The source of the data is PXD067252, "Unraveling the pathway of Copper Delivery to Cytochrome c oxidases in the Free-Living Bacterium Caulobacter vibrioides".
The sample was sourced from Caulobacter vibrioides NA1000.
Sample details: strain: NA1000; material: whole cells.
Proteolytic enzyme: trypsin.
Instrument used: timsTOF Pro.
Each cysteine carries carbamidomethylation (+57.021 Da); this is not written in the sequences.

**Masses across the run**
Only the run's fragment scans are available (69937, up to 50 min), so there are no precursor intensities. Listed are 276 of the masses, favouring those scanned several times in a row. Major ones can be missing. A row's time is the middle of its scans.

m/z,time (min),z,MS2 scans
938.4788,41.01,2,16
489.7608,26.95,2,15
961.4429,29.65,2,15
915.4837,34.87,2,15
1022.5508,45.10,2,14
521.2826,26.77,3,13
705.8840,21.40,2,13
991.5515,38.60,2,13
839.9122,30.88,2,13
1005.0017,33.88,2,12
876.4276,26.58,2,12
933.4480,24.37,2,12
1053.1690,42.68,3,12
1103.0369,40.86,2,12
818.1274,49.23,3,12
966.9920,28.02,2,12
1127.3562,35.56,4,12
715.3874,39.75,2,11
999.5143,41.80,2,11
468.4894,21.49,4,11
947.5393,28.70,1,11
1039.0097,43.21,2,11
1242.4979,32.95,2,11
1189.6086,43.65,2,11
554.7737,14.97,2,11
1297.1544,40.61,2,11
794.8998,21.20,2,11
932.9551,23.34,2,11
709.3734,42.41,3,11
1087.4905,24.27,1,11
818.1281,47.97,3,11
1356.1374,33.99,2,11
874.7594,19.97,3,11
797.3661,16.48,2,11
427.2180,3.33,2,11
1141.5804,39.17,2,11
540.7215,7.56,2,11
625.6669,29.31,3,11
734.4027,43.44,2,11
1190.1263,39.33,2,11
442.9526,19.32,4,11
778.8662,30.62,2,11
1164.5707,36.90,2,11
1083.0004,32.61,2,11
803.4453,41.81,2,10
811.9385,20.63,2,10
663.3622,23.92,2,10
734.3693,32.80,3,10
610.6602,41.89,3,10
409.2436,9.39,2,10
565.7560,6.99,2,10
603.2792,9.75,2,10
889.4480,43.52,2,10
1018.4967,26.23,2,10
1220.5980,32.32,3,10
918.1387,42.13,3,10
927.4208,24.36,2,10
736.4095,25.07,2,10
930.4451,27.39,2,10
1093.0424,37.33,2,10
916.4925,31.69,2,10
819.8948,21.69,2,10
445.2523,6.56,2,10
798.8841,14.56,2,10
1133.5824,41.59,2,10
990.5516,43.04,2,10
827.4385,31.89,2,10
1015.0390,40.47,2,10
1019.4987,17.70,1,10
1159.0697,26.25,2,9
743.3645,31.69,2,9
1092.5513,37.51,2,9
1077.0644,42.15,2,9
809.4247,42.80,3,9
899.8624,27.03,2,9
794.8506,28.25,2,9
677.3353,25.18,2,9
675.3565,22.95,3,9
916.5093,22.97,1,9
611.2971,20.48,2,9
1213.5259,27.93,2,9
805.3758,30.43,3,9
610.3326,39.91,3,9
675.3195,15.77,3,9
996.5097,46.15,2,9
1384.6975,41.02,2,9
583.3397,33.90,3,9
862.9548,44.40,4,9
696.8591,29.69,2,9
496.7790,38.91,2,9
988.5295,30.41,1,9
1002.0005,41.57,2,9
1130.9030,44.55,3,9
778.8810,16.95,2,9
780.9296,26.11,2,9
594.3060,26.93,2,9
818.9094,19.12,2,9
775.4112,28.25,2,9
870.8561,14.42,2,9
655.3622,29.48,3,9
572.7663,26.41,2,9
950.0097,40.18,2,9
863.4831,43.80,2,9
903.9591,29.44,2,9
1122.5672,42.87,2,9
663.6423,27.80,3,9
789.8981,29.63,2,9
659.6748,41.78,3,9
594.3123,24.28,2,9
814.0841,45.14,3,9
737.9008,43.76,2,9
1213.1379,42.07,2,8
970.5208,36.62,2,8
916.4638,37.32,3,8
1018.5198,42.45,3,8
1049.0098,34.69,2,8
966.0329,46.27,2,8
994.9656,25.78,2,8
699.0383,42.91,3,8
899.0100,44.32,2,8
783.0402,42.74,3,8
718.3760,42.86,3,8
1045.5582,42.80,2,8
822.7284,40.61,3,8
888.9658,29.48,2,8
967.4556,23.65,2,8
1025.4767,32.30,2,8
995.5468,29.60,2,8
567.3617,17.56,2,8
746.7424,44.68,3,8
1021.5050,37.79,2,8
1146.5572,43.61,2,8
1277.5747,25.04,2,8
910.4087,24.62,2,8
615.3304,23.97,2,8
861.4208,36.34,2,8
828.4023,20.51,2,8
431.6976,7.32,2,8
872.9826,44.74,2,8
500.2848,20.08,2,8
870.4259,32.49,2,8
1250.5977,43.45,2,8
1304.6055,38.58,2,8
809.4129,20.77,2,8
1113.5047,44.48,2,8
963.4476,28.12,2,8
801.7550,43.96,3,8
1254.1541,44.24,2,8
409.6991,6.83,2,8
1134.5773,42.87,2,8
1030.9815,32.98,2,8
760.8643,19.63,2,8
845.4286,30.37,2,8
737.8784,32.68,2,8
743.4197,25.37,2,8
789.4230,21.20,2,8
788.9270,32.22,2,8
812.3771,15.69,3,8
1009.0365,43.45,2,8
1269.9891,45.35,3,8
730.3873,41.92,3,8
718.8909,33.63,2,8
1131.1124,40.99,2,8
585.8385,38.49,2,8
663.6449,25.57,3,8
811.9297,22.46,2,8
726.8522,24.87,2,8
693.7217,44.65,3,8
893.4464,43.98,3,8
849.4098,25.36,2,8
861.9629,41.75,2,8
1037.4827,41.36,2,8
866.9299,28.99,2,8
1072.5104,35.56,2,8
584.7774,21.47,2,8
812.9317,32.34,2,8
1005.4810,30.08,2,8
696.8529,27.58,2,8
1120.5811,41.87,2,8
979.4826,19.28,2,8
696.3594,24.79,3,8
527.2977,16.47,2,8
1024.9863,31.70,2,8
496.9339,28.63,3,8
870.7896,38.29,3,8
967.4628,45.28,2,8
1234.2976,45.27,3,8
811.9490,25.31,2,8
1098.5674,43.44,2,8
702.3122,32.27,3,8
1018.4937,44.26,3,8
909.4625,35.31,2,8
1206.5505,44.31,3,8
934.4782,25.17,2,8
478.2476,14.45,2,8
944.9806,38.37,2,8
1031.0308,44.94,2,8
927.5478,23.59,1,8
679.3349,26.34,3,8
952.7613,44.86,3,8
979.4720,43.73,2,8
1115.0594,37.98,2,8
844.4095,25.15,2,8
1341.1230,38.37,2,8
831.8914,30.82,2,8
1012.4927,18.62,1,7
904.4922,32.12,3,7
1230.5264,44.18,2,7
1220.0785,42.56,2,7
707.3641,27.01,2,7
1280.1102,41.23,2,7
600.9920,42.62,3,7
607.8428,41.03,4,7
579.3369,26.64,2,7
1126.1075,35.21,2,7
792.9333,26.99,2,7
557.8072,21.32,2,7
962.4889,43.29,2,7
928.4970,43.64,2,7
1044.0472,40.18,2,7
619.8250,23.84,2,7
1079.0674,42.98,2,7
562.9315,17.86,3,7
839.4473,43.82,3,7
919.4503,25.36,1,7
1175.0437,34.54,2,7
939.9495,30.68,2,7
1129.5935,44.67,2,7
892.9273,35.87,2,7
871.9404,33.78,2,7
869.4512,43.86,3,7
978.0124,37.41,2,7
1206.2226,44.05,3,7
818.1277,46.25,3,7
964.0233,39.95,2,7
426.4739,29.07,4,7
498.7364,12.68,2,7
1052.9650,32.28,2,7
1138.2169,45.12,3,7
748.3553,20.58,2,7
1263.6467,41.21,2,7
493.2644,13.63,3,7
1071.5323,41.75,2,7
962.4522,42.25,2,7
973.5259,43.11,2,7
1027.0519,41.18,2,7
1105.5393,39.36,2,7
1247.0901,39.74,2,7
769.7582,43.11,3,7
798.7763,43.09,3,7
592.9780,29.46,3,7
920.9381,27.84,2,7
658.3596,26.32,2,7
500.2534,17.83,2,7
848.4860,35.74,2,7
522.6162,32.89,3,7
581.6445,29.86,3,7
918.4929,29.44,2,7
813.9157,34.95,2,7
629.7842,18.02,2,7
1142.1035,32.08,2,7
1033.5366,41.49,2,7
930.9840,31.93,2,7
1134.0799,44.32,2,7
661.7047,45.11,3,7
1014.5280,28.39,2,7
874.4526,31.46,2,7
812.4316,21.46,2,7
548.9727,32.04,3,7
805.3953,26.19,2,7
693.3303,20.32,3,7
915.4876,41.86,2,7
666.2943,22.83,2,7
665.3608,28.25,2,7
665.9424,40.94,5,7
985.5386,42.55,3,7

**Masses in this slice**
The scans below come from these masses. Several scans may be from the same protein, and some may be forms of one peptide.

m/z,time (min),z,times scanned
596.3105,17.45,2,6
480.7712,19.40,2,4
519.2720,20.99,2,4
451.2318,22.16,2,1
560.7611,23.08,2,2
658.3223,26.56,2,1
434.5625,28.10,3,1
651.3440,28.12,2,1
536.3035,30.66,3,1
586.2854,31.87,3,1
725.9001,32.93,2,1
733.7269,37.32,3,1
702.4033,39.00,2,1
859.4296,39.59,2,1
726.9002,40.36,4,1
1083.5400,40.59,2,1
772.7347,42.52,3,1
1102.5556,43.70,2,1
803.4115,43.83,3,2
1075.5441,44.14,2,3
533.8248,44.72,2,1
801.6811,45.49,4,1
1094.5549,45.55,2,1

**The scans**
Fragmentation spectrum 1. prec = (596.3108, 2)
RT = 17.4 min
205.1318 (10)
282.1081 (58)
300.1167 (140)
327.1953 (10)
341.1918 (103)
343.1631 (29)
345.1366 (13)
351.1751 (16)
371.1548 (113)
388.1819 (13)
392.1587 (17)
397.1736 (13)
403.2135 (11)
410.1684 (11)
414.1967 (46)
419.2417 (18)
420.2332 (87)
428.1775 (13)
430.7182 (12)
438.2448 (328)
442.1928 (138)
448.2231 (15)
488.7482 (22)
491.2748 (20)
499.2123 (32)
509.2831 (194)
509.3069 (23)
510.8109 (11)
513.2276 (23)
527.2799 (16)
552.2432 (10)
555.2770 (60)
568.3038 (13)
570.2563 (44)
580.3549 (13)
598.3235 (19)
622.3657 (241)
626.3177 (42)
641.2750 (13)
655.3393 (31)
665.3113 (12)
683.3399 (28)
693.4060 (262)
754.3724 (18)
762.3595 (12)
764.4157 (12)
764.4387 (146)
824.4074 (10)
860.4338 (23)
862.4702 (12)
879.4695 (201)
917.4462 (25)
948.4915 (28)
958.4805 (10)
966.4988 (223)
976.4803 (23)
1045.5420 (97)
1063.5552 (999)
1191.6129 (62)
Likeliest peptide: GAPSDAALAPHGK [confident]
Protein: ABC transporter, periplasmic component (CCNA_02275, A0A0H3C9E9)
Marked peaks:
282.1081: int(PSD-H2O)
300.1167: int(PSD)
341.1918: y(3)+
371.1548: int(APSD)
410.1684: b(5)-H2O+
419.2417: int(LAPH)
420.2332: y(4)-H2O+
428.1775: b(5)+
438.2448: y(4)+
442.1928: int(PSDAA)
499.2123: b(6)+
509.2831: y(5)+
552.2432: b(7)-H2O+
555.2770: int(PSDAAL)
570.2563: b(7)+
622.3657: y(6)+
655.3393: a(8)+
683.3399: b(8)+
693.4060: y(7)+
754.3724: b(9)+
764.4387: y(8)+
879.4695: y(9)+
948.4915: y(10)-H2O+
966.4988: y(10)+
1045.5420: y(11)-H2O+
1063.5552: y(11)+
1191.6129: prec+

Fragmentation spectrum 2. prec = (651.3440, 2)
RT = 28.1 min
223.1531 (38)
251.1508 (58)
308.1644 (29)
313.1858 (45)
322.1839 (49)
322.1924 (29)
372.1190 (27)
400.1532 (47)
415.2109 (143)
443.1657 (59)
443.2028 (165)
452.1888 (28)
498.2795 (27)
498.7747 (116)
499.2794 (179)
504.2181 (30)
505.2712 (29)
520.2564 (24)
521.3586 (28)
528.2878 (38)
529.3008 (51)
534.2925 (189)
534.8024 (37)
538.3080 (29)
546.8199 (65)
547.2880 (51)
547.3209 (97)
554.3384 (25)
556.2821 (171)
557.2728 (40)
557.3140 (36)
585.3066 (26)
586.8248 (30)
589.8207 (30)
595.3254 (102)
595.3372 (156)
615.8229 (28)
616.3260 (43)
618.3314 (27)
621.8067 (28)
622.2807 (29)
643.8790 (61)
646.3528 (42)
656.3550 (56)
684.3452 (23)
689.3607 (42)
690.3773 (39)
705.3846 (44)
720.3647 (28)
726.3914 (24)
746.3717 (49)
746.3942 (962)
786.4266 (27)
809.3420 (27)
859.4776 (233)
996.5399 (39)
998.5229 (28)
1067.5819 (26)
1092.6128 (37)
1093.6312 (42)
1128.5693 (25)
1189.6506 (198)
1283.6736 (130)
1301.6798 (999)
Likeliest peptide: AYAHIGAIQAMR [confident]
Protein: Hybrid CAP effector domain/patatin phospholipase protein (CCNA_02253, A0A0H3C8L6)
Marked peaks:
313.1858: int(AIQ)
322.1839: int(AHI)
415.2109: a(4)+
443.2028: b(4)+
498.7747: b(10)++
528.2878: a(5)+
534.2925: y(10)++
556.2821: b(5)+
615.8229: y(11)++
618.3314: y(5)+
684.3452: b(7)+
746.3942: y(7)+
859.4776: y(8)+
996.5399: b(10)+
1067.5819: y(10)+
1301.6798: prec+

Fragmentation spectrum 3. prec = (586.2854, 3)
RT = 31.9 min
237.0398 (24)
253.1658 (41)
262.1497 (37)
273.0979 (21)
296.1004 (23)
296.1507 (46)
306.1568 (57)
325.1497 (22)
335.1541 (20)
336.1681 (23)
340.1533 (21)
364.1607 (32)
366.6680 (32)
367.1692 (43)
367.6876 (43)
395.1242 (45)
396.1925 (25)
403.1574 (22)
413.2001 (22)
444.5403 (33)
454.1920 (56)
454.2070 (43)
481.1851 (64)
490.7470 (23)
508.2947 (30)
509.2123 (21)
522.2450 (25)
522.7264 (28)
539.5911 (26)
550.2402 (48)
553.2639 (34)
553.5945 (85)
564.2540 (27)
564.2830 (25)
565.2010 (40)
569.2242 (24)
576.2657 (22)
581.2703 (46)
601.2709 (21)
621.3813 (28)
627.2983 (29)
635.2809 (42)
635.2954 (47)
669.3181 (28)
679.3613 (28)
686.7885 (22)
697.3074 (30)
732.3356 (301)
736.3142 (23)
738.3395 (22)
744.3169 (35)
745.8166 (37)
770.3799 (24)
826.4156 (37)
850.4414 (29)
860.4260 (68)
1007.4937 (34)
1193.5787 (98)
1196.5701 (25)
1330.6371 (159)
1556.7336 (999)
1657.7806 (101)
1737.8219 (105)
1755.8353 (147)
Likeliest peptide: VTPEHWFKPAEEMR [confident]
Protein: DNA polymerase III subunit alpha (dnaE1, B8GWS6)
Marked peaks:
306.1568: y(2)+
364.1607: int(PEH)
366.6680: y(6)++
550.2402: int(PEHW)
553.2639: y(13)+++
564.2540: y(4)+
564.2830: b(5)+
635.2809: y(5)+
697.3074: int(PEHWF)
732.3356: y(6)+
860.4260: y(7)+
1007.4937: y(8)+
1193.5787: y(9)+
1330.6371: y(10)+
1556.7336: y(12)+
1657.7806: y(13)+

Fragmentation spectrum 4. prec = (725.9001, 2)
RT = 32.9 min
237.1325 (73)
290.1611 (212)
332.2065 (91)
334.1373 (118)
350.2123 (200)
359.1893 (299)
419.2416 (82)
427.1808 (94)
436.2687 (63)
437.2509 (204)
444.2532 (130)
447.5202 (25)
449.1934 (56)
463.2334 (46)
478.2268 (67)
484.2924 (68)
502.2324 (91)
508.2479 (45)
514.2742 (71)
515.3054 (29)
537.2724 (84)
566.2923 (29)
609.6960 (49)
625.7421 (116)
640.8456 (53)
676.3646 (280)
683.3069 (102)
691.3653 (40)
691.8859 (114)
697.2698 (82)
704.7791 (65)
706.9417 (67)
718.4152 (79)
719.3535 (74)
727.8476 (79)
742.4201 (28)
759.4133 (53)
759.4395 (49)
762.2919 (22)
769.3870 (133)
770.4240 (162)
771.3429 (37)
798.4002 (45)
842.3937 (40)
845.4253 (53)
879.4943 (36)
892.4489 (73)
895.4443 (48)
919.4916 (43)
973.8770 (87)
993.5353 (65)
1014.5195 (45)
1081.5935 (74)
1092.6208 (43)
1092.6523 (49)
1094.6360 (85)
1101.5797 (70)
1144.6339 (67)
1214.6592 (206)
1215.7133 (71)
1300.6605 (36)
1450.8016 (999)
Likeliest peptide: VHLSPSAAEIDALK [fairly confident]
Protein: DNA polymerase III subunit alpha (dnaE1, B8GWS6)
Marked peaks:
237.1325: b(2)+
332.2065: b(3)-H2O+
350.2123: b(3)+
419.2416: b(4)-H2O+
437.2509: b(4)+
676.3646: y(13)++
759.4133: y(7)+
892.4489: b(9)+
1101.5797: y(11)+
1214.6592: y(12)+

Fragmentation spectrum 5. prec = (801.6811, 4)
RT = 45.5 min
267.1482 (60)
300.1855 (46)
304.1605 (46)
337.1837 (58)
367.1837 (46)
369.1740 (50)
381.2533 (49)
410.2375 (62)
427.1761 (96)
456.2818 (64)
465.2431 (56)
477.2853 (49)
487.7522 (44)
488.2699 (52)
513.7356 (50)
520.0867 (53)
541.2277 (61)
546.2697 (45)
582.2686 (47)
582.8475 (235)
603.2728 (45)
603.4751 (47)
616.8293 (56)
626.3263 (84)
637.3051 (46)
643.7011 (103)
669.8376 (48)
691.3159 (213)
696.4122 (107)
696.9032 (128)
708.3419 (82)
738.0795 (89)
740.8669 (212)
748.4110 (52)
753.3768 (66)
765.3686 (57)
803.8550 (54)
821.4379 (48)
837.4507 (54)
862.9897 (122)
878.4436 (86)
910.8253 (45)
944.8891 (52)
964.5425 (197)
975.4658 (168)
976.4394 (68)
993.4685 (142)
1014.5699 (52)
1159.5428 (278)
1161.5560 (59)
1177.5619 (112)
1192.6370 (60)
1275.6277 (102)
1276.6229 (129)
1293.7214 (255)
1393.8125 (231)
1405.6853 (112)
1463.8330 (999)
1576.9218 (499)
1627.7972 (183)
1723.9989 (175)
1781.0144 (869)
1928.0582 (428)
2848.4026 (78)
Likeliest peptide: QAQTHAAIGDPSVFGFIAVEPGAAIRPVVER [confident]
Protein: Hybrid CAP effector domain/patatin phospholipase protein (CCNA_02253, A0A0H3C8L6)
Marked peaks:
304.1605: y(2)+
410.2375: int(PGAAI)
582.8475: y(11)++
637.3051: b(6)+
691.3159: b(7)-NH3+
696.9032: y(13)++
708.3419: b(7)+
740.8669: b(15)++
821.4379: b(8)+
878.4436: b(9)+
964.5425: y(18)++
975.4658: b(10)-H2O+
976.4394: b(10)-NH3+
993.4685: b(10)+
1159.5428: b(12)-H2O+
1177.5619: b(12)+
1276.6229: b(13)+
1293.7214: y(12)+
1405.6853: b(14)-H2O+
1463.8330: y(14)+
1576.9218: y(15)+
1627.7972: b(16)+
1723.9989: y(16)+
1781.0144: y(17)+
1928.0582: y(18)+

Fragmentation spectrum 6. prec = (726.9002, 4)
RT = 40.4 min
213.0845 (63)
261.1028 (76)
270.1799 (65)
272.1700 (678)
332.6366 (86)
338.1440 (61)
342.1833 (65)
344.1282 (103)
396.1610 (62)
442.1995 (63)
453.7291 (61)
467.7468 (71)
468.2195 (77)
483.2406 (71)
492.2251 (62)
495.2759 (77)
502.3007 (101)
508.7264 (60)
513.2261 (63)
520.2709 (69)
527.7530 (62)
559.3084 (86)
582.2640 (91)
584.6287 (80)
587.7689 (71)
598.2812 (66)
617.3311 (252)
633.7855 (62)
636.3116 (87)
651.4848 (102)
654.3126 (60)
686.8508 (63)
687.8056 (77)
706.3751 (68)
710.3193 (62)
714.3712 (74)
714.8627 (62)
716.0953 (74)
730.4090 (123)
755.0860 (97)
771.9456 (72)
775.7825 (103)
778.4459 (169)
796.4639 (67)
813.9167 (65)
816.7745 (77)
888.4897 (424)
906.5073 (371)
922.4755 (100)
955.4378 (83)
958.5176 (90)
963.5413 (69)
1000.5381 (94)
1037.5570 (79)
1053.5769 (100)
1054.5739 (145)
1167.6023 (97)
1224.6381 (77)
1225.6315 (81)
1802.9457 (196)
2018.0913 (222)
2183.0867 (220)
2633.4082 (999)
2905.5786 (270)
Likeliest peptide: NASTHAAGLVIGDRPLTQLTPLYKDPR [fairly confident]
Protein: DNA polymerase III subunit alpha (dnaE1, B8GWS6)
Marked peaks:
270.1799: int(GLV)
272.1700: y(2)+
495.2759: y(8)++
502.3007: int(PLYK)
582.2640: b(6)+
617.3311: int(PLYKD)
710.3193: b(8)+
888.4897: y(7)+
922.4755: b(10)+
958.5176: b(19)++
1000.5381: b(20)-NH3++
1802.9457: b(18)+
2633.4082: b(25)+

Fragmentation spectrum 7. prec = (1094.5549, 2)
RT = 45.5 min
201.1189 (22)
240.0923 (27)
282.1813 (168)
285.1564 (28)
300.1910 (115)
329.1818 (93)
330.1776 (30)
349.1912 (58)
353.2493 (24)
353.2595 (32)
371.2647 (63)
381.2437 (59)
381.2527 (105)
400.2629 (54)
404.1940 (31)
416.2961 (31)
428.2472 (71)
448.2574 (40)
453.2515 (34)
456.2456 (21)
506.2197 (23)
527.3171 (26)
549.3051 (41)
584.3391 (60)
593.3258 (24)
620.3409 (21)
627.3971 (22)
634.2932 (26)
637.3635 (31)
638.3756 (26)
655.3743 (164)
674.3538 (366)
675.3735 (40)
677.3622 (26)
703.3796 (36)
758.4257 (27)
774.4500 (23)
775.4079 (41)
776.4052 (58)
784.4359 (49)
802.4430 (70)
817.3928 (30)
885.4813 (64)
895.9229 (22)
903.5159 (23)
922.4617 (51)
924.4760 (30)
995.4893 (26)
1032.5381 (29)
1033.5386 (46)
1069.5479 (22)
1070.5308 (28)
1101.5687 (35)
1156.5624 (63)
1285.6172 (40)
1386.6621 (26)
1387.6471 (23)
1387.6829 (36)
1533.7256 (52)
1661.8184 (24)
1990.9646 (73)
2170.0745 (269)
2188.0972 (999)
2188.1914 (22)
Likeliest peptide: VVTVQGAFTESFFTPEVAMK [confident]
Protein: ABC transporter, periplasmic component (CCNA_02275, A0A0H3C9E9)
Marked peaks:
282.1813: b(3)-H2O+
285.1564: int(VQG)
300.1910: b(3)+
329.1818: int(TVQ)
349.1912: y(3)+
381.2527: b(4)-H2O+
404.1940: int(QGAF)
428.2472: int(VTVQ)
448.2574: y(4)+
527.3171: b(5)+
584.3391: b(6)+
634.2932: y(11)-H2O++
637.3635: b(7)-H2O+
655.3743: b(7)+
674.3538: y(6)+
774.4500: a(8)+
775.4079: y(7)+
784.4359: b(8)-H2O+
802.4430: b(8)+
885.4813: b(9)-H2O+
922.4617: y(8)+
995.4893: y(18)++
1032.5381: b(10)+
1069.5479: y(9)+
1101.5687: b(11)-H2O+
1156.5624: y(10)+
1285.6172: y(11)+
1386.6621: y(12)+
1533.7256: y(13)+
1661.8184: y(15)+
2188.0972: prec+

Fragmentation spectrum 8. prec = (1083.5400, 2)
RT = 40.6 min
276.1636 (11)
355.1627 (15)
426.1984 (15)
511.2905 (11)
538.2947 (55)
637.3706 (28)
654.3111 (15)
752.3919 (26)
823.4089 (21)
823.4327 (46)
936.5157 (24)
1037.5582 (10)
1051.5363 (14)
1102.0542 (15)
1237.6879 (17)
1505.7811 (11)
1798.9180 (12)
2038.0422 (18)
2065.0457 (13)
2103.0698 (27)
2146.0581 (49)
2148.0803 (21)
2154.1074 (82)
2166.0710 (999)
Likeliest peptide: APADAIDM(+15.99)QSLTLADVYVTR [confident]
Protein: ABC transporter, periplasmic component (CCNA_02275, A0A0H3C9E9)
Marked peaks:
276.1636: y(2)+
355.1627: b(4)+
426.1984: b(5)+
538.2947: y(4)+
637.3706: y(5)+
654.3111: b(7)+
752.3919: y(6)+
823.4327: y(7)+
936.5157: y(8)+
1037.5582: y(9)+
1051.5363: prec-CH4SO++
1237.6879: y(11)+
2166.0710: prec+

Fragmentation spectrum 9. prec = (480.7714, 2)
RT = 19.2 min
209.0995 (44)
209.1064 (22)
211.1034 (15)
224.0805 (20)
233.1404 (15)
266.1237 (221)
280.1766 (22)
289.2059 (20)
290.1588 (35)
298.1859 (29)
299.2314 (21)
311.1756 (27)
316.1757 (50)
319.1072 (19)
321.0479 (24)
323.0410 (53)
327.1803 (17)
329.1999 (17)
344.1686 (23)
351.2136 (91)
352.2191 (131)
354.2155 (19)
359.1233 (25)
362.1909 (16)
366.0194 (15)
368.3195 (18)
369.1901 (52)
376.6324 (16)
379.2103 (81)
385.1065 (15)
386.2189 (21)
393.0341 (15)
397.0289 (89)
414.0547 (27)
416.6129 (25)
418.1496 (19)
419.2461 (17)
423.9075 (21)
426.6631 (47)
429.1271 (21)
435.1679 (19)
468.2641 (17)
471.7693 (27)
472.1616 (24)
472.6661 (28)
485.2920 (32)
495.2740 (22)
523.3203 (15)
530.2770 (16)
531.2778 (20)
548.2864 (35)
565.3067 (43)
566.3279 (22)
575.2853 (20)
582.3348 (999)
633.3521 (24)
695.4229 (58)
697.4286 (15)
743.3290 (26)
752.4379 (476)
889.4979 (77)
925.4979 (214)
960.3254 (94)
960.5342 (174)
Likeliest peptide: AHGIPVGPGR [confident]
Protein: DNA polymerase III subunit alpha (dnaE1, B8GWS6)
Marked peaks:
209.1064: b(2)+
266.1237: b(3)+
351.2136: a(4)+
369.1901: y(4)-NH3+
379.2103: b(4)+
386.2189: y(4)+
468.2641: y(5)-NH3+
471.7693: prec-H2O++
485.2920: y(5)+
565.3067: y(6)-NH3+
582.3348: y(6)+
695.4229: y(7)+
752.4379: y(8)+
889.4979: y(9)+

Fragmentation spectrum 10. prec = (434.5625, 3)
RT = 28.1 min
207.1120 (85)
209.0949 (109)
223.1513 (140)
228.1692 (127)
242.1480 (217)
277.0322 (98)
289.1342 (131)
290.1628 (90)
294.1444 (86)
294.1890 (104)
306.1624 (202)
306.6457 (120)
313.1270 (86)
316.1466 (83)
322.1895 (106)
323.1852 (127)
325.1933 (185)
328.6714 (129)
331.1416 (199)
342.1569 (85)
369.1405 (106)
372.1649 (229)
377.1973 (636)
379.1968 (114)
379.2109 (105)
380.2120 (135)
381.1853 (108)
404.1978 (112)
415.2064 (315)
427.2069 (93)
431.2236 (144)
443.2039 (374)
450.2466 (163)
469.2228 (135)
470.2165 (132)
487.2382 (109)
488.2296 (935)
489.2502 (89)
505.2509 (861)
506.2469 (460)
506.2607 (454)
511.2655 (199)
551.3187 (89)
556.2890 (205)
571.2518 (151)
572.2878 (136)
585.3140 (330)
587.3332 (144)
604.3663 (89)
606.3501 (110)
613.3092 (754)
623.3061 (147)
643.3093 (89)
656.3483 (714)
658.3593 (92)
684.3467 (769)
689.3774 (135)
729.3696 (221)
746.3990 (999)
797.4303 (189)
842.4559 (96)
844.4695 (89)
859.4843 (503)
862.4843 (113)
Same neutral mass as scan 2, at another charge and at about the same time. Shared peaks include scan 2's b(4)+, b(5)+, b(7)+, y(7)+ and y(8)+.
Likeliest peptide: AYAHIGAIQAMR [confident]
Protein: Hybrid CAP effector domain/patatin phospholipase protein (CCNA_02253, A0A0H3C8L6)
Marked peaks:
207.1120: a(2)+
242.1480: int(IQ)
289.1342: y(2)-NH3+
306.1624: y(2)+
322.1895: int(AHI)
331.1416: int(QAM)
372.1649: int(YAH)
377.1973: y(3)+
379.2109: int(AHIG)
415.2064: a(4)+
443.2039: b(4)+
488.2296: y(4)-NH3+
505.2509: y(4)+
556.2890: b(5)+
585.3140: a(6)+
613.3092: b(6)+
656.3483: a(7)+
684.3467: b(7)+
689.3774: y(6)+
729.3696: y(7)-NH3+
746.3990: y(7)+
797.4303: b(8)+
842.4559: y(8)-NH3+
859.4843: y(8)+

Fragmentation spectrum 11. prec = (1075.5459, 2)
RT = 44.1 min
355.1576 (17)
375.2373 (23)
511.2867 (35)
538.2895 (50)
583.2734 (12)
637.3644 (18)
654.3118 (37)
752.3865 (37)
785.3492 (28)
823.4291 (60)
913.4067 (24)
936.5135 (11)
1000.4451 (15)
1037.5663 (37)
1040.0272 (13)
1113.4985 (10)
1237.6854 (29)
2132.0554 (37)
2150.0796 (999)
Compared with scan 8, this peptide measures about 15.99 Da lighter. Recurring here: that scan's b(7)+, y(4)+, y(5)+, y(6)+, y(7)+, y(8)+, y(9)+ and y(11)+.
Likeliest peptide: APADAIDMQSLTLADVYVTR [confident]
Protein: ABC transporter, periplasmic component (CCNA_02275, A0A0H3C9E9)
Marked peaks:
355.1576: b(4)+
375.2373: y(3)+
538.2895: y(4)+
583.2734: int(PADAID)
637.3644: y(5)+
654.3118: b(7)+
752.3865: y(6)+
785.3492: b(8)+
823.4291: y(7)+
913.4067: b(9)+
936.5135: y(8)+
1000.4451: b(10)+
1037.5663: y(9)+
1040.0272: y(19)++
1237.6854: y(11)+
2150.0796: prec+

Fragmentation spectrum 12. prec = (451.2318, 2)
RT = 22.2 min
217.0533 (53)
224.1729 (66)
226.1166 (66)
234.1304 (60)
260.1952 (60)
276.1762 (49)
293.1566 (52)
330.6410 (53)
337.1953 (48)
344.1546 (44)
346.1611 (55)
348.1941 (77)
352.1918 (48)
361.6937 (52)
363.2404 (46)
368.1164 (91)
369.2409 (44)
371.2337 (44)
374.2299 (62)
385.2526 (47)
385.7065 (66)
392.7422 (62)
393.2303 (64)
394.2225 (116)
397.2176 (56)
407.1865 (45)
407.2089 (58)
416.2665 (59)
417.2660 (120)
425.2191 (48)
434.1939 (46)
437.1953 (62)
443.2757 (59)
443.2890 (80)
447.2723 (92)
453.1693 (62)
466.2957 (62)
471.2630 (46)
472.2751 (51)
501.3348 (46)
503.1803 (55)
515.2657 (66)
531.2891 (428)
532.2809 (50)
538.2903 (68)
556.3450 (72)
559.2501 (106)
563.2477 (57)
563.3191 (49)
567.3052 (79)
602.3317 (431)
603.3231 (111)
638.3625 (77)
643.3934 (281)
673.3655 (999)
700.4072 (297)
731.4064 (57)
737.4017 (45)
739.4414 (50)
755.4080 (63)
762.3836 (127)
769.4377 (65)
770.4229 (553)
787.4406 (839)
Likeliest peptide: MPAAGLADR [confident]
Protein: DNA polymerase III subunit alpha (dnaE1, B8GWS6)
Marked peaks:
293.1566: y(6)-NH3++
344.1546: y(3)-NH3+
385.7065: y(8)++
531.2891: y(5)+
602.3317: y(6)+
673.3655: y(7)+
770.4229: y(8)+

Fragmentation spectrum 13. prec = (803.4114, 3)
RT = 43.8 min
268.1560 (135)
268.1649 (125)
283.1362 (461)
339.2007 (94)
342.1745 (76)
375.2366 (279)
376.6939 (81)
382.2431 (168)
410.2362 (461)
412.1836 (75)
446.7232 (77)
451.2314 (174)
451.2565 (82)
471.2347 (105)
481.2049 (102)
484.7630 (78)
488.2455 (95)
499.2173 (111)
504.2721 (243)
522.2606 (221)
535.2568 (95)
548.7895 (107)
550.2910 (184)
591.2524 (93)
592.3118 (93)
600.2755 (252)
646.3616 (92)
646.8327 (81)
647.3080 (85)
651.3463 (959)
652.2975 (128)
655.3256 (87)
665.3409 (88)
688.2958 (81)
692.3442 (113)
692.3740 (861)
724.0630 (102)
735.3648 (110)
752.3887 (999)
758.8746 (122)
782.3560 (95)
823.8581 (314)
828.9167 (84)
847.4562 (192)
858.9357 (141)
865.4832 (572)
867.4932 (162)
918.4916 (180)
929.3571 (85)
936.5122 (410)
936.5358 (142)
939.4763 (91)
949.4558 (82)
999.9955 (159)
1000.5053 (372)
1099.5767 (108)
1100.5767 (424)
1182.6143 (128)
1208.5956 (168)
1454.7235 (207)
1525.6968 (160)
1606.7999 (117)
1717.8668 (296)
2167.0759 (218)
Likeliest peptide: VAAPAPGQPGQSFTYALTFESLR [confident]
Protein: ABC transporter, periplasmic component (CCNA_02275, A0A0H3C9E9)
Marked peaks:
339.2007: b(4)+
375.2366: y(3)+
376.6939: y(6)++
382.2431: a(5)+
410.2362: b(5)+
412.1836: int(FTY)
451.2314: int(PAPGQ)
499.2173: int(SFTY)
504.2721: y(4)+
550.2910: y(9)++
592.3118: y(10)-NH3++
651.3463: y(5)+
665.3409: y(11)-H2O++
692.3740: b(8)+
735.3648: y(6)-NH3+
752.3887: y(6)+
847.4562: y(7)-H2O+
858.9357: y(15)++
865.4832: y(7)+
918.4916: y(8)-H2O+
936.5122: y(8)+
999.9955: y(18)++
1000.5053: y(18)++ M+1
1099.5767: y(9)+
1182.6143: y(10)-H2O+
1208.5956: b(13)+
1454.7235: b(15)-H2O+
2167.0759: y(20)+

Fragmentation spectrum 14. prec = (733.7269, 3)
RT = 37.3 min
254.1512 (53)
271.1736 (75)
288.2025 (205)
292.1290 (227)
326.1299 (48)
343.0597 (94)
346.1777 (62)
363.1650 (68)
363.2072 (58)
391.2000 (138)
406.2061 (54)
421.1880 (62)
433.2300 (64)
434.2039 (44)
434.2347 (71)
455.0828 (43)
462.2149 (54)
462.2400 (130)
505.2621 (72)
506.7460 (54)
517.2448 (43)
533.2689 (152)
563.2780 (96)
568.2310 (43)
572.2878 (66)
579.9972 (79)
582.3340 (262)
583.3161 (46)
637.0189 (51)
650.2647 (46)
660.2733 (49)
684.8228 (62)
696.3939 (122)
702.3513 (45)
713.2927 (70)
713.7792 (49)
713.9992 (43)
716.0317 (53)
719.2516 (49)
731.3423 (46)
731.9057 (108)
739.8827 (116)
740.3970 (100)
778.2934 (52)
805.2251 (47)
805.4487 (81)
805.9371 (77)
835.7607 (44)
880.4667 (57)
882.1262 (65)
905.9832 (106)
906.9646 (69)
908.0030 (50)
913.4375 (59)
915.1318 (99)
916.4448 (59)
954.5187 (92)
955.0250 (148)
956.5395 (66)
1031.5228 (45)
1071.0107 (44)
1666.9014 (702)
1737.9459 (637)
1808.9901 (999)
Likeliest peptide: AGYVAAGFALDGVHRPITDLR [fairly confident]
Protein: Hybrid CAP effector domain/patatin phospholipase protein (CCNA_02253, A0A0H3C8L6)
Marked peaks:
271.1736: y(2)-NH3+
288.2025: y(2)+
292.1290: b(3)+
391.2000: b(4)+
462.2400: b(5)+
533.2689: b(6)+
572.2878: b(7)-H2O+
582.3340: y(10)++
696.3939: y(12)++
731.9057: y(13)++
805.4487: y(14)++
954.5187: y(18)++
955.0250: y(18)++ M+1
1666.9014: y(15)+
1737.9459: y(16)+
1808.9901: y(17)+

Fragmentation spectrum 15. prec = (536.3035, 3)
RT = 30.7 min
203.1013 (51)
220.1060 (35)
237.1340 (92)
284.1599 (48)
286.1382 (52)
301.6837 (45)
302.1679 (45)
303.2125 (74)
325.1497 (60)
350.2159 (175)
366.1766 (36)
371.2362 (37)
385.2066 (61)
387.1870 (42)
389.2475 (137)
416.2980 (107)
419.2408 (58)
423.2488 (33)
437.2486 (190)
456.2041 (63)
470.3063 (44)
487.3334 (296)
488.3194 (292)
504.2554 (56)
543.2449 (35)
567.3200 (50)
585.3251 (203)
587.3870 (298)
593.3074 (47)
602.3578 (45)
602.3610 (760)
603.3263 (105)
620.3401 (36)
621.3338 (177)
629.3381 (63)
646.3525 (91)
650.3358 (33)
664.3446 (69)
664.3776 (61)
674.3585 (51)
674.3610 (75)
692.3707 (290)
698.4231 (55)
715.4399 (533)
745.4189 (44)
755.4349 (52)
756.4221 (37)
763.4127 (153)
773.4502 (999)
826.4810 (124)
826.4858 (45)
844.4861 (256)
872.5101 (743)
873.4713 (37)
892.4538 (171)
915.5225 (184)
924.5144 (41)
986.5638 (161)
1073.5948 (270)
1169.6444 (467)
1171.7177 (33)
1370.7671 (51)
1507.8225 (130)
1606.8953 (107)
Relative to scan 4, the neutral mass is about 156.10 Da heavier. Shared peaks include scan 4's b(2)+, b(3)+, b(4)+ and b(9)+. Shifted by that mass: that scan's y(7)+ to 915.5225 (y(8)+ here), y(12)+ to 1370.7671 (y(13)+ here).
Likeliest peptide: VHLSPSAAEIDALKR [confident]
Protein: DNA polymerase III subunit alpha (dnaE1, B8GWS6)
Marked peaks:
237.1340: b(2)+
301.6837: y(5)++
302.1679: b(6)-H2O++
303.2125: y(2)+
350.2159: b(3)+
385.2066: int(LSPS)
416.2980: y(3)+
419.2408: b(4)-H2O+
437.2486: b(4)+
456.2041: int(PSAAE)
470.3063: y(4)-NH3+
487.3334: y(4)+
585.3251: y(5)-NH3+
602.3610: y(5)+
603.3263: b(6)-H2O+
620.3401: y(12)-H2O++
621.3338: b(6)+
629.3381: y(12)++
664.3776: a(7)+
674.3610: b(7)-H2O+
692.3707: b(7)+
698.4231: y(6)-NH3+
715.4399: y(6)+
745.4189: y(14)-H2O++
763.4127: b(8)+
826.4810: y(7)-H2O+
844.4861: y(7)+
892.4538: b(9)+
915.5225: y(8)+
986.5638: y(9)+
1073.5948: y(10)+
1370.7671: y(13)+
1507.8225: y(14)+
1606.8953: prec+

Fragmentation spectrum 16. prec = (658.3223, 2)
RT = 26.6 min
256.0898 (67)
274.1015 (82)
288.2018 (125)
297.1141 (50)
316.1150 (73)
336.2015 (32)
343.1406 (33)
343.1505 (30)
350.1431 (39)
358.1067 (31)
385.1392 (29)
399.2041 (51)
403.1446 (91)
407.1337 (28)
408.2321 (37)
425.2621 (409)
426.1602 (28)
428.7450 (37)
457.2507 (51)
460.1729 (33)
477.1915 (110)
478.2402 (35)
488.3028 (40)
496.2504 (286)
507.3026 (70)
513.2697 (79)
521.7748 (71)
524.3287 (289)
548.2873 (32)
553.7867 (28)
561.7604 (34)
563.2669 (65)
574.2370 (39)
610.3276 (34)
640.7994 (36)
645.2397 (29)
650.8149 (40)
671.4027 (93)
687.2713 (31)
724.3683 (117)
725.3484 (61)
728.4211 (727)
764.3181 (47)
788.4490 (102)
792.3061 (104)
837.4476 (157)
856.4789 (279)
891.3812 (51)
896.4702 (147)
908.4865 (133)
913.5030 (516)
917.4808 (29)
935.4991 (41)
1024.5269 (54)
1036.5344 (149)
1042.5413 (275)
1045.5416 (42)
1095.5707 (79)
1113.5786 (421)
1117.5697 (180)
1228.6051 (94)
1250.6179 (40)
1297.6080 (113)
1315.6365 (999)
Likeliest peptide: SDAEGQGFVHLR [confident]
Protein: DNA polymerase III subunit alpha (dnaE1, B8GWS6)
Marked peaks:
256.0898: b(3)-H2O+
274.1015: b(3)+
288.2018: y(2)+
316.1150: int(DAE)
385.1392: b(4)-H2O+
403.1446: b(4)+
408.2321: y(3)-NH3+
425.2621: y(3)+
428.7450: y(7)++
457.2507: y(8)++
460.1729: b(5)+
507.3026: y(4)-NH3+
513.2697: y(9)-NH3++
521.7748: y(9)++
524.3287: y(4)+
548.2873: y(10)-H2O++
645.2397: b(7)+
671.4027: y(5)+
728.4211: y(6)+
764.3181: a(8)+
792.3061: b(8)+
856.4789: y(7)+
891.3812: b(9)+
896.4702: y(8)-NH3+
913.5030: y(8)+
1024.5269: y(9)-H2O+
1042.5413: y(9)+
1095.5707: y(10)-H2O+
1113.5786: y(10)+
1228.6051: y(11)+
1315.6365: prec+
Probably co-isolated: M(+15.99)MQALDIPHDK/2 at m/z 657.82, with y(4)+ 496.2504, y(7)+ 837.4476, y(8)+ 908.4865, y(9)+ 1036.5344

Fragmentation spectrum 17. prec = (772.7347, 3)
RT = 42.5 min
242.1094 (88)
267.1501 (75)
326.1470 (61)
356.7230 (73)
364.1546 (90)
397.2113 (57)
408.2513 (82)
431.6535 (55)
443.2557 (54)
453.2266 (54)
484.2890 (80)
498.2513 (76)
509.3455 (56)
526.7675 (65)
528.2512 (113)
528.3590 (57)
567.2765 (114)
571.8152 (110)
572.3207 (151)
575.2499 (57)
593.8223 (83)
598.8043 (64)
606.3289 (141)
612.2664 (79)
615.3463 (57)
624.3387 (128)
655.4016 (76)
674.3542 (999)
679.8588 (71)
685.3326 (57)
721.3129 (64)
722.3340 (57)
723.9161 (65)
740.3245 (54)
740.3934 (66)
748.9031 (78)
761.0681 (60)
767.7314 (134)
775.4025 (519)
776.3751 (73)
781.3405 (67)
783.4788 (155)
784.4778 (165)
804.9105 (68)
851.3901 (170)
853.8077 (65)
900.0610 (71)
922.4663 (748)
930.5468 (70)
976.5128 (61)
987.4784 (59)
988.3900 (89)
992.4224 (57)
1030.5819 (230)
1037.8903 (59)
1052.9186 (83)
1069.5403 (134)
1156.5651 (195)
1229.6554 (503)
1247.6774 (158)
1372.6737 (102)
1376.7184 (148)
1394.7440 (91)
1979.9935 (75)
Against scan 7, this peptide measures about 128.09 Da heavier. Recurring here: that scan's y(6)+, y(7)+, y(8)+, y(9)+ and y(10)+. Moved by the same mass: scan 7's b(5)+ to 655.4016 (b(6)+ here), b(7)+ to 783.4788 (b(8)+ here), b(8)+ to 930.5468 (b(9)+ here).
Likeliest peptide: KVVTVQGAFTESFFTPEVAMK [fairly confident]
Protein: ABC transporter, periplasmic component (CCNA_02275, A0A0H3C9E9)
Marked peaks:
356.7230: b(7)++
364.1546: int(ESF)
397.2113: int(PEVA)
453.2266: y(8)-NH3++
509.3455: b(5)-H2O+
526.7675: y(9)-NH3++
528.2512: int(PEVAM)
571.8152: b(11)-H2O++
572.3207: b(11)-H2O++ M+1
624.3387: b(12)++
655.4016: b(6)+
674.3542: y(6)+
685.3326: y(12)-NH3++
775.4025: y(7)+
783.4788: b(8)+
922.4663: y(8)+
930.5468: b(9)+
1069.5403: y(9)+
1156.5651: y(10)+
1229.6554: b(12)-H2O+
1247.6774: b(12)+
1376.7184: b(13)-H2O+
1394.7440: b(13)+

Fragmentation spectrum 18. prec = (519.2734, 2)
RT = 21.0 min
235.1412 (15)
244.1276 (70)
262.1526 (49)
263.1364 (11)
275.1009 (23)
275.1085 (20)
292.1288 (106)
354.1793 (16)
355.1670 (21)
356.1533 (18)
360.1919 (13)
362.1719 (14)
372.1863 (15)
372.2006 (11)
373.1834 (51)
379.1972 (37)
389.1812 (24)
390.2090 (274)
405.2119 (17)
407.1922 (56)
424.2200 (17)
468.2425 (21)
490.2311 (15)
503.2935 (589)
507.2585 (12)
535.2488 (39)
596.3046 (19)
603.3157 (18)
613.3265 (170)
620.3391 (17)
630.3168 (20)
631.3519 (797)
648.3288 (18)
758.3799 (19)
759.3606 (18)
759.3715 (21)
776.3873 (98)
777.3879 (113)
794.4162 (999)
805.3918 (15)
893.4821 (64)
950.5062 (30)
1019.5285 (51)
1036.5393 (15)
Likeliest peptide: SGVYQIQSR [confident]
Protein: ABC transporter, periplasmic component (CCNA_02275, A0A0H3C9E9)
Marked peaks:
244.1276: b(3)+
262.1526: y(2)+
263.1364: int(VY)
292.1288: int(YQ)
372.2006: y(3)-H2O+
373.1834: y(3)-NH3+
379.1972: a(4)+
389.1812: b(4)-H2O+
390.2090: y(3)+
405.2119: int(YQI)
407.1922: b(4)+
503.2935: y(4)+
507.2585: a(5)+
535.2488: b(5)+
620.3391: a(6)+
630.3168: b(6)-H2O+
631.3519: y(5)+
648.3288: b(6)+
758.3799: b(7)-H2O+
759.3715: b(7)-NH3+
776.3873: b(7)+
777.3879: y(6)-NH3+
794.4162: y(6)+
893.4821: y(7)+
950.5062: y(8)+

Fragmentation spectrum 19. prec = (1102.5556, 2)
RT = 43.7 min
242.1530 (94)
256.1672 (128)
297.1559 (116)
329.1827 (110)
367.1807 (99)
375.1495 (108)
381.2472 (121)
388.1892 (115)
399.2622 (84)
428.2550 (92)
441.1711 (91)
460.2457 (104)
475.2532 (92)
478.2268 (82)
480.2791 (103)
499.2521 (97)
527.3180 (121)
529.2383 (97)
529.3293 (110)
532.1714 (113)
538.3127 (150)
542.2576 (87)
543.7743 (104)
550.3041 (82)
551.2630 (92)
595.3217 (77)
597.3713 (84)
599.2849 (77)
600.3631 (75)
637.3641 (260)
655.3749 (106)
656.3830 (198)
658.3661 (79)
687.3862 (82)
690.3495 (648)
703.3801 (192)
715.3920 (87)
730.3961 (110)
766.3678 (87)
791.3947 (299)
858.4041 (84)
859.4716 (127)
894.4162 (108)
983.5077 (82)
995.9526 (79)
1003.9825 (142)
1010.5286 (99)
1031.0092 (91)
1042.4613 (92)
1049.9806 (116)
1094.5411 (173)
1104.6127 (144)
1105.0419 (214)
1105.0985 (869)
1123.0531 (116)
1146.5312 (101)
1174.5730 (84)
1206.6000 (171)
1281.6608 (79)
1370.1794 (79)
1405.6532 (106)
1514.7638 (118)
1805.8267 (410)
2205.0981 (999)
Relative to scan 7, the neutral mass is about 16.00 Da heavier. Shared peaks include that scan's b(5)+ and b(7)+. Moved by the same mass: that scan's y(6)+ to 690.3495, y(7)+ to 791.3947.
Likeliest peptide: VVTVQGAFTESFFTPEVAM(+15.99)K [fairly confident]
Protein: ABC transporter, periplasmic component (CCNA_02275, A0A0H3C9E9)
Marked peaks:
329.1827: int(TVQ)
381.2472: b(4)-H2O+
399.2622: b(4)+
527.3180: b(5)+
637.3641: b(7)-H2O+
655.3749: b(7)+
690.3495: y(6)+
766.3678: y(13)-H2O++
791.3947: y(7)+
894.4162: y(16)-H2O++
1514.7638: b(14)+
1805.8267: y(16)+

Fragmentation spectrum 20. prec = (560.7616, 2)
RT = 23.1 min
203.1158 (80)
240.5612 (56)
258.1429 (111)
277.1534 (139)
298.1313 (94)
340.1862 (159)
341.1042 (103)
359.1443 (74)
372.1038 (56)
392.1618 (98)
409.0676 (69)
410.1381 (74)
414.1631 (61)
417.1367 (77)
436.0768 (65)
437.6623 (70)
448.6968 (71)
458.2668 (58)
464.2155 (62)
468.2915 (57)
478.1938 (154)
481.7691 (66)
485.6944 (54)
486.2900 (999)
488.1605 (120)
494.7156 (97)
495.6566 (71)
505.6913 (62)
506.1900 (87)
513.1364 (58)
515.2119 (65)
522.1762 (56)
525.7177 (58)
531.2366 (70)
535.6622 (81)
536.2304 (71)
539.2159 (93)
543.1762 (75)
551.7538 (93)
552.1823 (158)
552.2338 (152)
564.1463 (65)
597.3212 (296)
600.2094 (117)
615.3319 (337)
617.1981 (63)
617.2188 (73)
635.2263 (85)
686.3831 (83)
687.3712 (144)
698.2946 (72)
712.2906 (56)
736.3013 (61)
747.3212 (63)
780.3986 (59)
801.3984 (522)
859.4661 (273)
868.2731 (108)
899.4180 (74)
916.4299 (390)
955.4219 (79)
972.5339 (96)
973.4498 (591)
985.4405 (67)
Likeliest peptide: FGDDAEPIEK [confident]
Protein: DNA polymerase III subunit alpha (dnaE1, B8GWS6)
Marked peaks:
258.1429: y(2)-H2O+
340.1862: int(EPI)
417.1367: b(4)-H2O+
478.1938: a(5)+
486.2900: y(4)+
506.1900: b(5)+
551.7538: prec-H2O++
597.3212: y(5)-H2O+
615.3319: y(5)+
617.2188: b(6)-H2O+
635.2263: b(6)+
686.3831: y(6)+
801.3984: y(7)+
916.4299: y(8)+
955.4219: y(9)-H2O+
973.4498: y(9)+

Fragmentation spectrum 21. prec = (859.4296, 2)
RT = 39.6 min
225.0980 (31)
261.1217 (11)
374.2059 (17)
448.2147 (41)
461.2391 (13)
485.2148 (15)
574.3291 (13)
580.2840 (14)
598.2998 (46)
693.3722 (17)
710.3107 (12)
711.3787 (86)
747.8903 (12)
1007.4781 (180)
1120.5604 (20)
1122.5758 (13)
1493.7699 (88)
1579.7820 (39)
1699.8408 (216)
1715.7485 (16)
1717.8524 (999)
Likeliest peptide: HSPYLLPTVFDASDR [fairly confident]
Protein: ABC transporter, periplasmic component (CCNA_02275, A0A0H3C9E9)
Marked peaks:
225.0980: b(2)+
374.2059: int(PYL)
448.2147: y(4)+
461.2391: int(SPYL)
485.2148: b(4)+
580.2840: b(5)-H2O+
598.2998: b(5)+
693.3722: b(6)-H2O+
710.3107: y(6)+
711.3787: b(6)+
1007.4781: y(9)+
1120.5604: y(10)+
1493.7699: y(13)+
1717.8524: prec+

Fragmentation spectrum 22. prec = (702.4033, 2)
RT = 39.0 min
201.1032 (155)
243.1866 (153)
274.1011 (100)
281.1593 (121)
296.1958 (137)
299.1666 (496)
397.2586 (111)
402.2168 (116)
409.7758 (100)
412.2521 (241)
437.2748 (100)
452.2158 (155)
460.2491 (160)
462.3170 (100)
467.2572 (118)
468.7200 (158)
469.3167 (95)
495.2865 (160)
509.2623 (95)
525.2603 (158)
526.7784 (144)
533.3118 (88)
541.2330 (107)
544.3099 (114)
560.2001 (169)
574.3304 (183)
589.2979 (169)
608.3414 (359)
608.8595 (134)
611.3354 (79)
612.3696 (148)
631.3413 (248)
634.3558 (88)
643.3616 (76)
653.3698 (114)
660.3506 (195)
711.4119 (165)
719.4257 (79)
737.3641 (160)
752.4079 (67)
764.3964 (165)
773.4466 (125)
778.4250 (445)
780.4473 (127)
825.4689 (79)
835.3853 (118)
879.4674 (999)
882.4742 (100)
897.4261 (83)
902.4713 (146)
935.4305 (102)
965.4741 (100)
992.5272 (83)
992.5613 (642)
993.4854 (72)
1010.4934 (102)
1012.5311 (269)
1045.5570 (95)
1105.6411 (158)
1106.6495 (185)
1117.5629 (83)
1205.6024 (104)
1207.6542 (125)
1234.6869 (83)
Likeliest peptide: VAQIITFGSLQAR [confident]
Protein: DNA polymerase III subunit alpha (dnaE1, B8GWS6)
Marked peaks:
281.1593: b(3)-H2O+
299.1666: b(3)+
412.2521: b(4)+
544.3099: y(10)-H2O++
574.3304: y(5)+
608.3414: y(11)-H2O++
631.3413: y(6)+
773.4466: b(7)+
778.4250: y(7)+
879.4674: y(8)+
992.5613: y(9)+
1105.6411: y(10)+
1106.6495: y(10)+ M+1

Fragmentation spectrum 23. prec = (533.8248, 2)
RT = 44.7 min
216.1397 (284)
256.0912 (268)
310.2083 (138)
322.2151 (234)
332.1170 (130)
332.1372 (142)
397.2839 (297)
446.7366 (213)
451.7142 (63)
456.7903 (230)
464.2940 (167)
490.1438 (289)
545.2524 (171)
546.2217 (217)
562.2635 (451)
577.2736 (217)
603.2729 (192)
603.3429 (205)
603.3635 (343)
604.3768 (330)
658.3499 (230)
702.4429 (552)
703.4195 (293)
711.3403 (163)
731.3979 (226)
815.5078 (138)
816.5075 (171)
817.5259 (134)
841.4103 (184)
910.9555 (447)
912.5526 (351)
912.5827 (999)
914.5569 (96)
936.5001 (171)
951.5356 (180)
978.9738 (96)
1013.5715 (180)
Likeliest peptide: GPPIVALLMR [fairly confident]
Protein: Hybrid CAP effector domain/patatin phospholipase protein (CCNA_02253, A0A0H3C8L6)
Marked peaks:
397.2839: int(IVAL)
456.7903: y(8)++
464.2940: b(5)+
603.3635: y(5)+
702.4429: y(6)+
815.5078: y(7)+
912.5827: y(8)+

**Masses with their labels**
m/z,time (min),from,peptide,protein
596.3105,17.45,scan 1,GAPSDAALAPHGK,"ABC transporter, periplasmic component (A0A0H3C9E9)"
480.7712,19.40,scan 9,AHGIPVGPGR,dnaE1
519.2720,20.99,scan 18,SGVYQIQSR,"ABC transporter, periplasmic component (A0A0H3C9E9)"
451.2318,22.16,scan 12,MPAAGLADR,dnaE1
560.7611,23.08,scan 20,FGDDAEPIEK,dnaE1
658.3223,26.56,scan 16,SDAEGQGFVHLR,dnaE1
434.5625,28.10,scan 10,AYAHIGAIQAMR,Hybrid CAP effector domain/patatin phospholipase protein (A0A0H3C8L6)
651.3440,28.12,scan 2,AYAHIGAIQAMR,Hybrid CAP effector domain/patatin phospholipase protein (A0A0H3C8L6)
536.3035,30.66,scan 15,VHLSPSAAEIDALKR,dnaE1
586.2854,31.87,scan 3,VTPEHWFKPAEEMR,dnaE1
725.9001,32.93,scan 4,VHLSPSAAEIDALK,dnaE1
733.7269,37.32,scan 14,AGYVAAGFALDGVHRPITDLR,Hybrid CAP effector domain/patatin phospholipase protein (A0A0H3C8L6)
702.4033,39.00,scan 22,VAQIITFGSLQAR,dnaE1
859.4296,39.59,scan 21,HSPYLLPTVFDASDR,"ABC transporter, periplasmic component (A0A0H3C9E9)"
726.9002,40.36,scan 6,NASTHAAGLVIGDRPLTQLTPLYKDPR,dnaE1
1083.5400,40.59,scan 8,APADAIDM(+15.99)QSLTLADVYVTR,"ABC transporter, periplasmic component (A0A0H3C9E9)"
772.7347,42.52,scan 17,KVVTVQGAFTESFFTPEVAMK,"ABC transporter, periplasmic component (A0A0H3C9E9)"
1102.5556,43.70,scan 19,VVTVQGAFTESFFTPEVAM(+15.99)K,"ABC transporter, periplasmic component (A0A0H3C9E9)"
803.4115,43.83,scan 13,VAAPAPGQPGQSFTYALTFESLR,"ABC transporter, periplasmic component (A0A0H3C9E9)"
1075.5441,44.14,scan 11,APADAIDMQSLTLADVYVTR,"ABC transporter, periplasmic component (A0A0H3C9E9)"
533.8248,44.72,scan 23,GPPIVALLMR,Hybrid CAP effector domain/patatin phospholipase protein (A0A0H3C8L6)
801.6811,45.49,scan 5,QAQTHAAIGDPSVFGFIAVEPGAAIRPVVER,Hybrid CAP effector domain/patatin phospholipase protein (A0A0H3C8L6)
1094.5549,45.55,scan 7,VVTVQGAFTESFFTPEVAMK,"ABC transporter, periplasmic component (A0A0H3C9E9)"

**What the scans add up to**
- Scans 1, 7, 8, 11, 13, 17, 18, 19 and 21: 7 peptides of ABC transporter, periplasmic component (CCNA_02275, A0A0H3C9E9). These scans cover residues 26-61, 127-159, 228-236 and 239-261 of its 261 residues.
- Scans 2, 5, 10, 14 and 23: 4 peptides of Hybrid CAP effector domain/patatin phospholipase protein (CCNA_02253, A0A0H3C8L6). These scans cover residues 131-161, 310-321, 502-511 and 553-573 of its 591 residues.
- Scans 3, 4, 6, 9, 12, 15, 16, 20 and 22: 9 peptides of DNA polymerase III subunit alpha (dnaE1, B8GWS6). These scans cover residues 2-13, 39-47, 241-254, 356-365, 430-442, 512-538, 1054-1063 and 1074-1088 of its 1143 residues.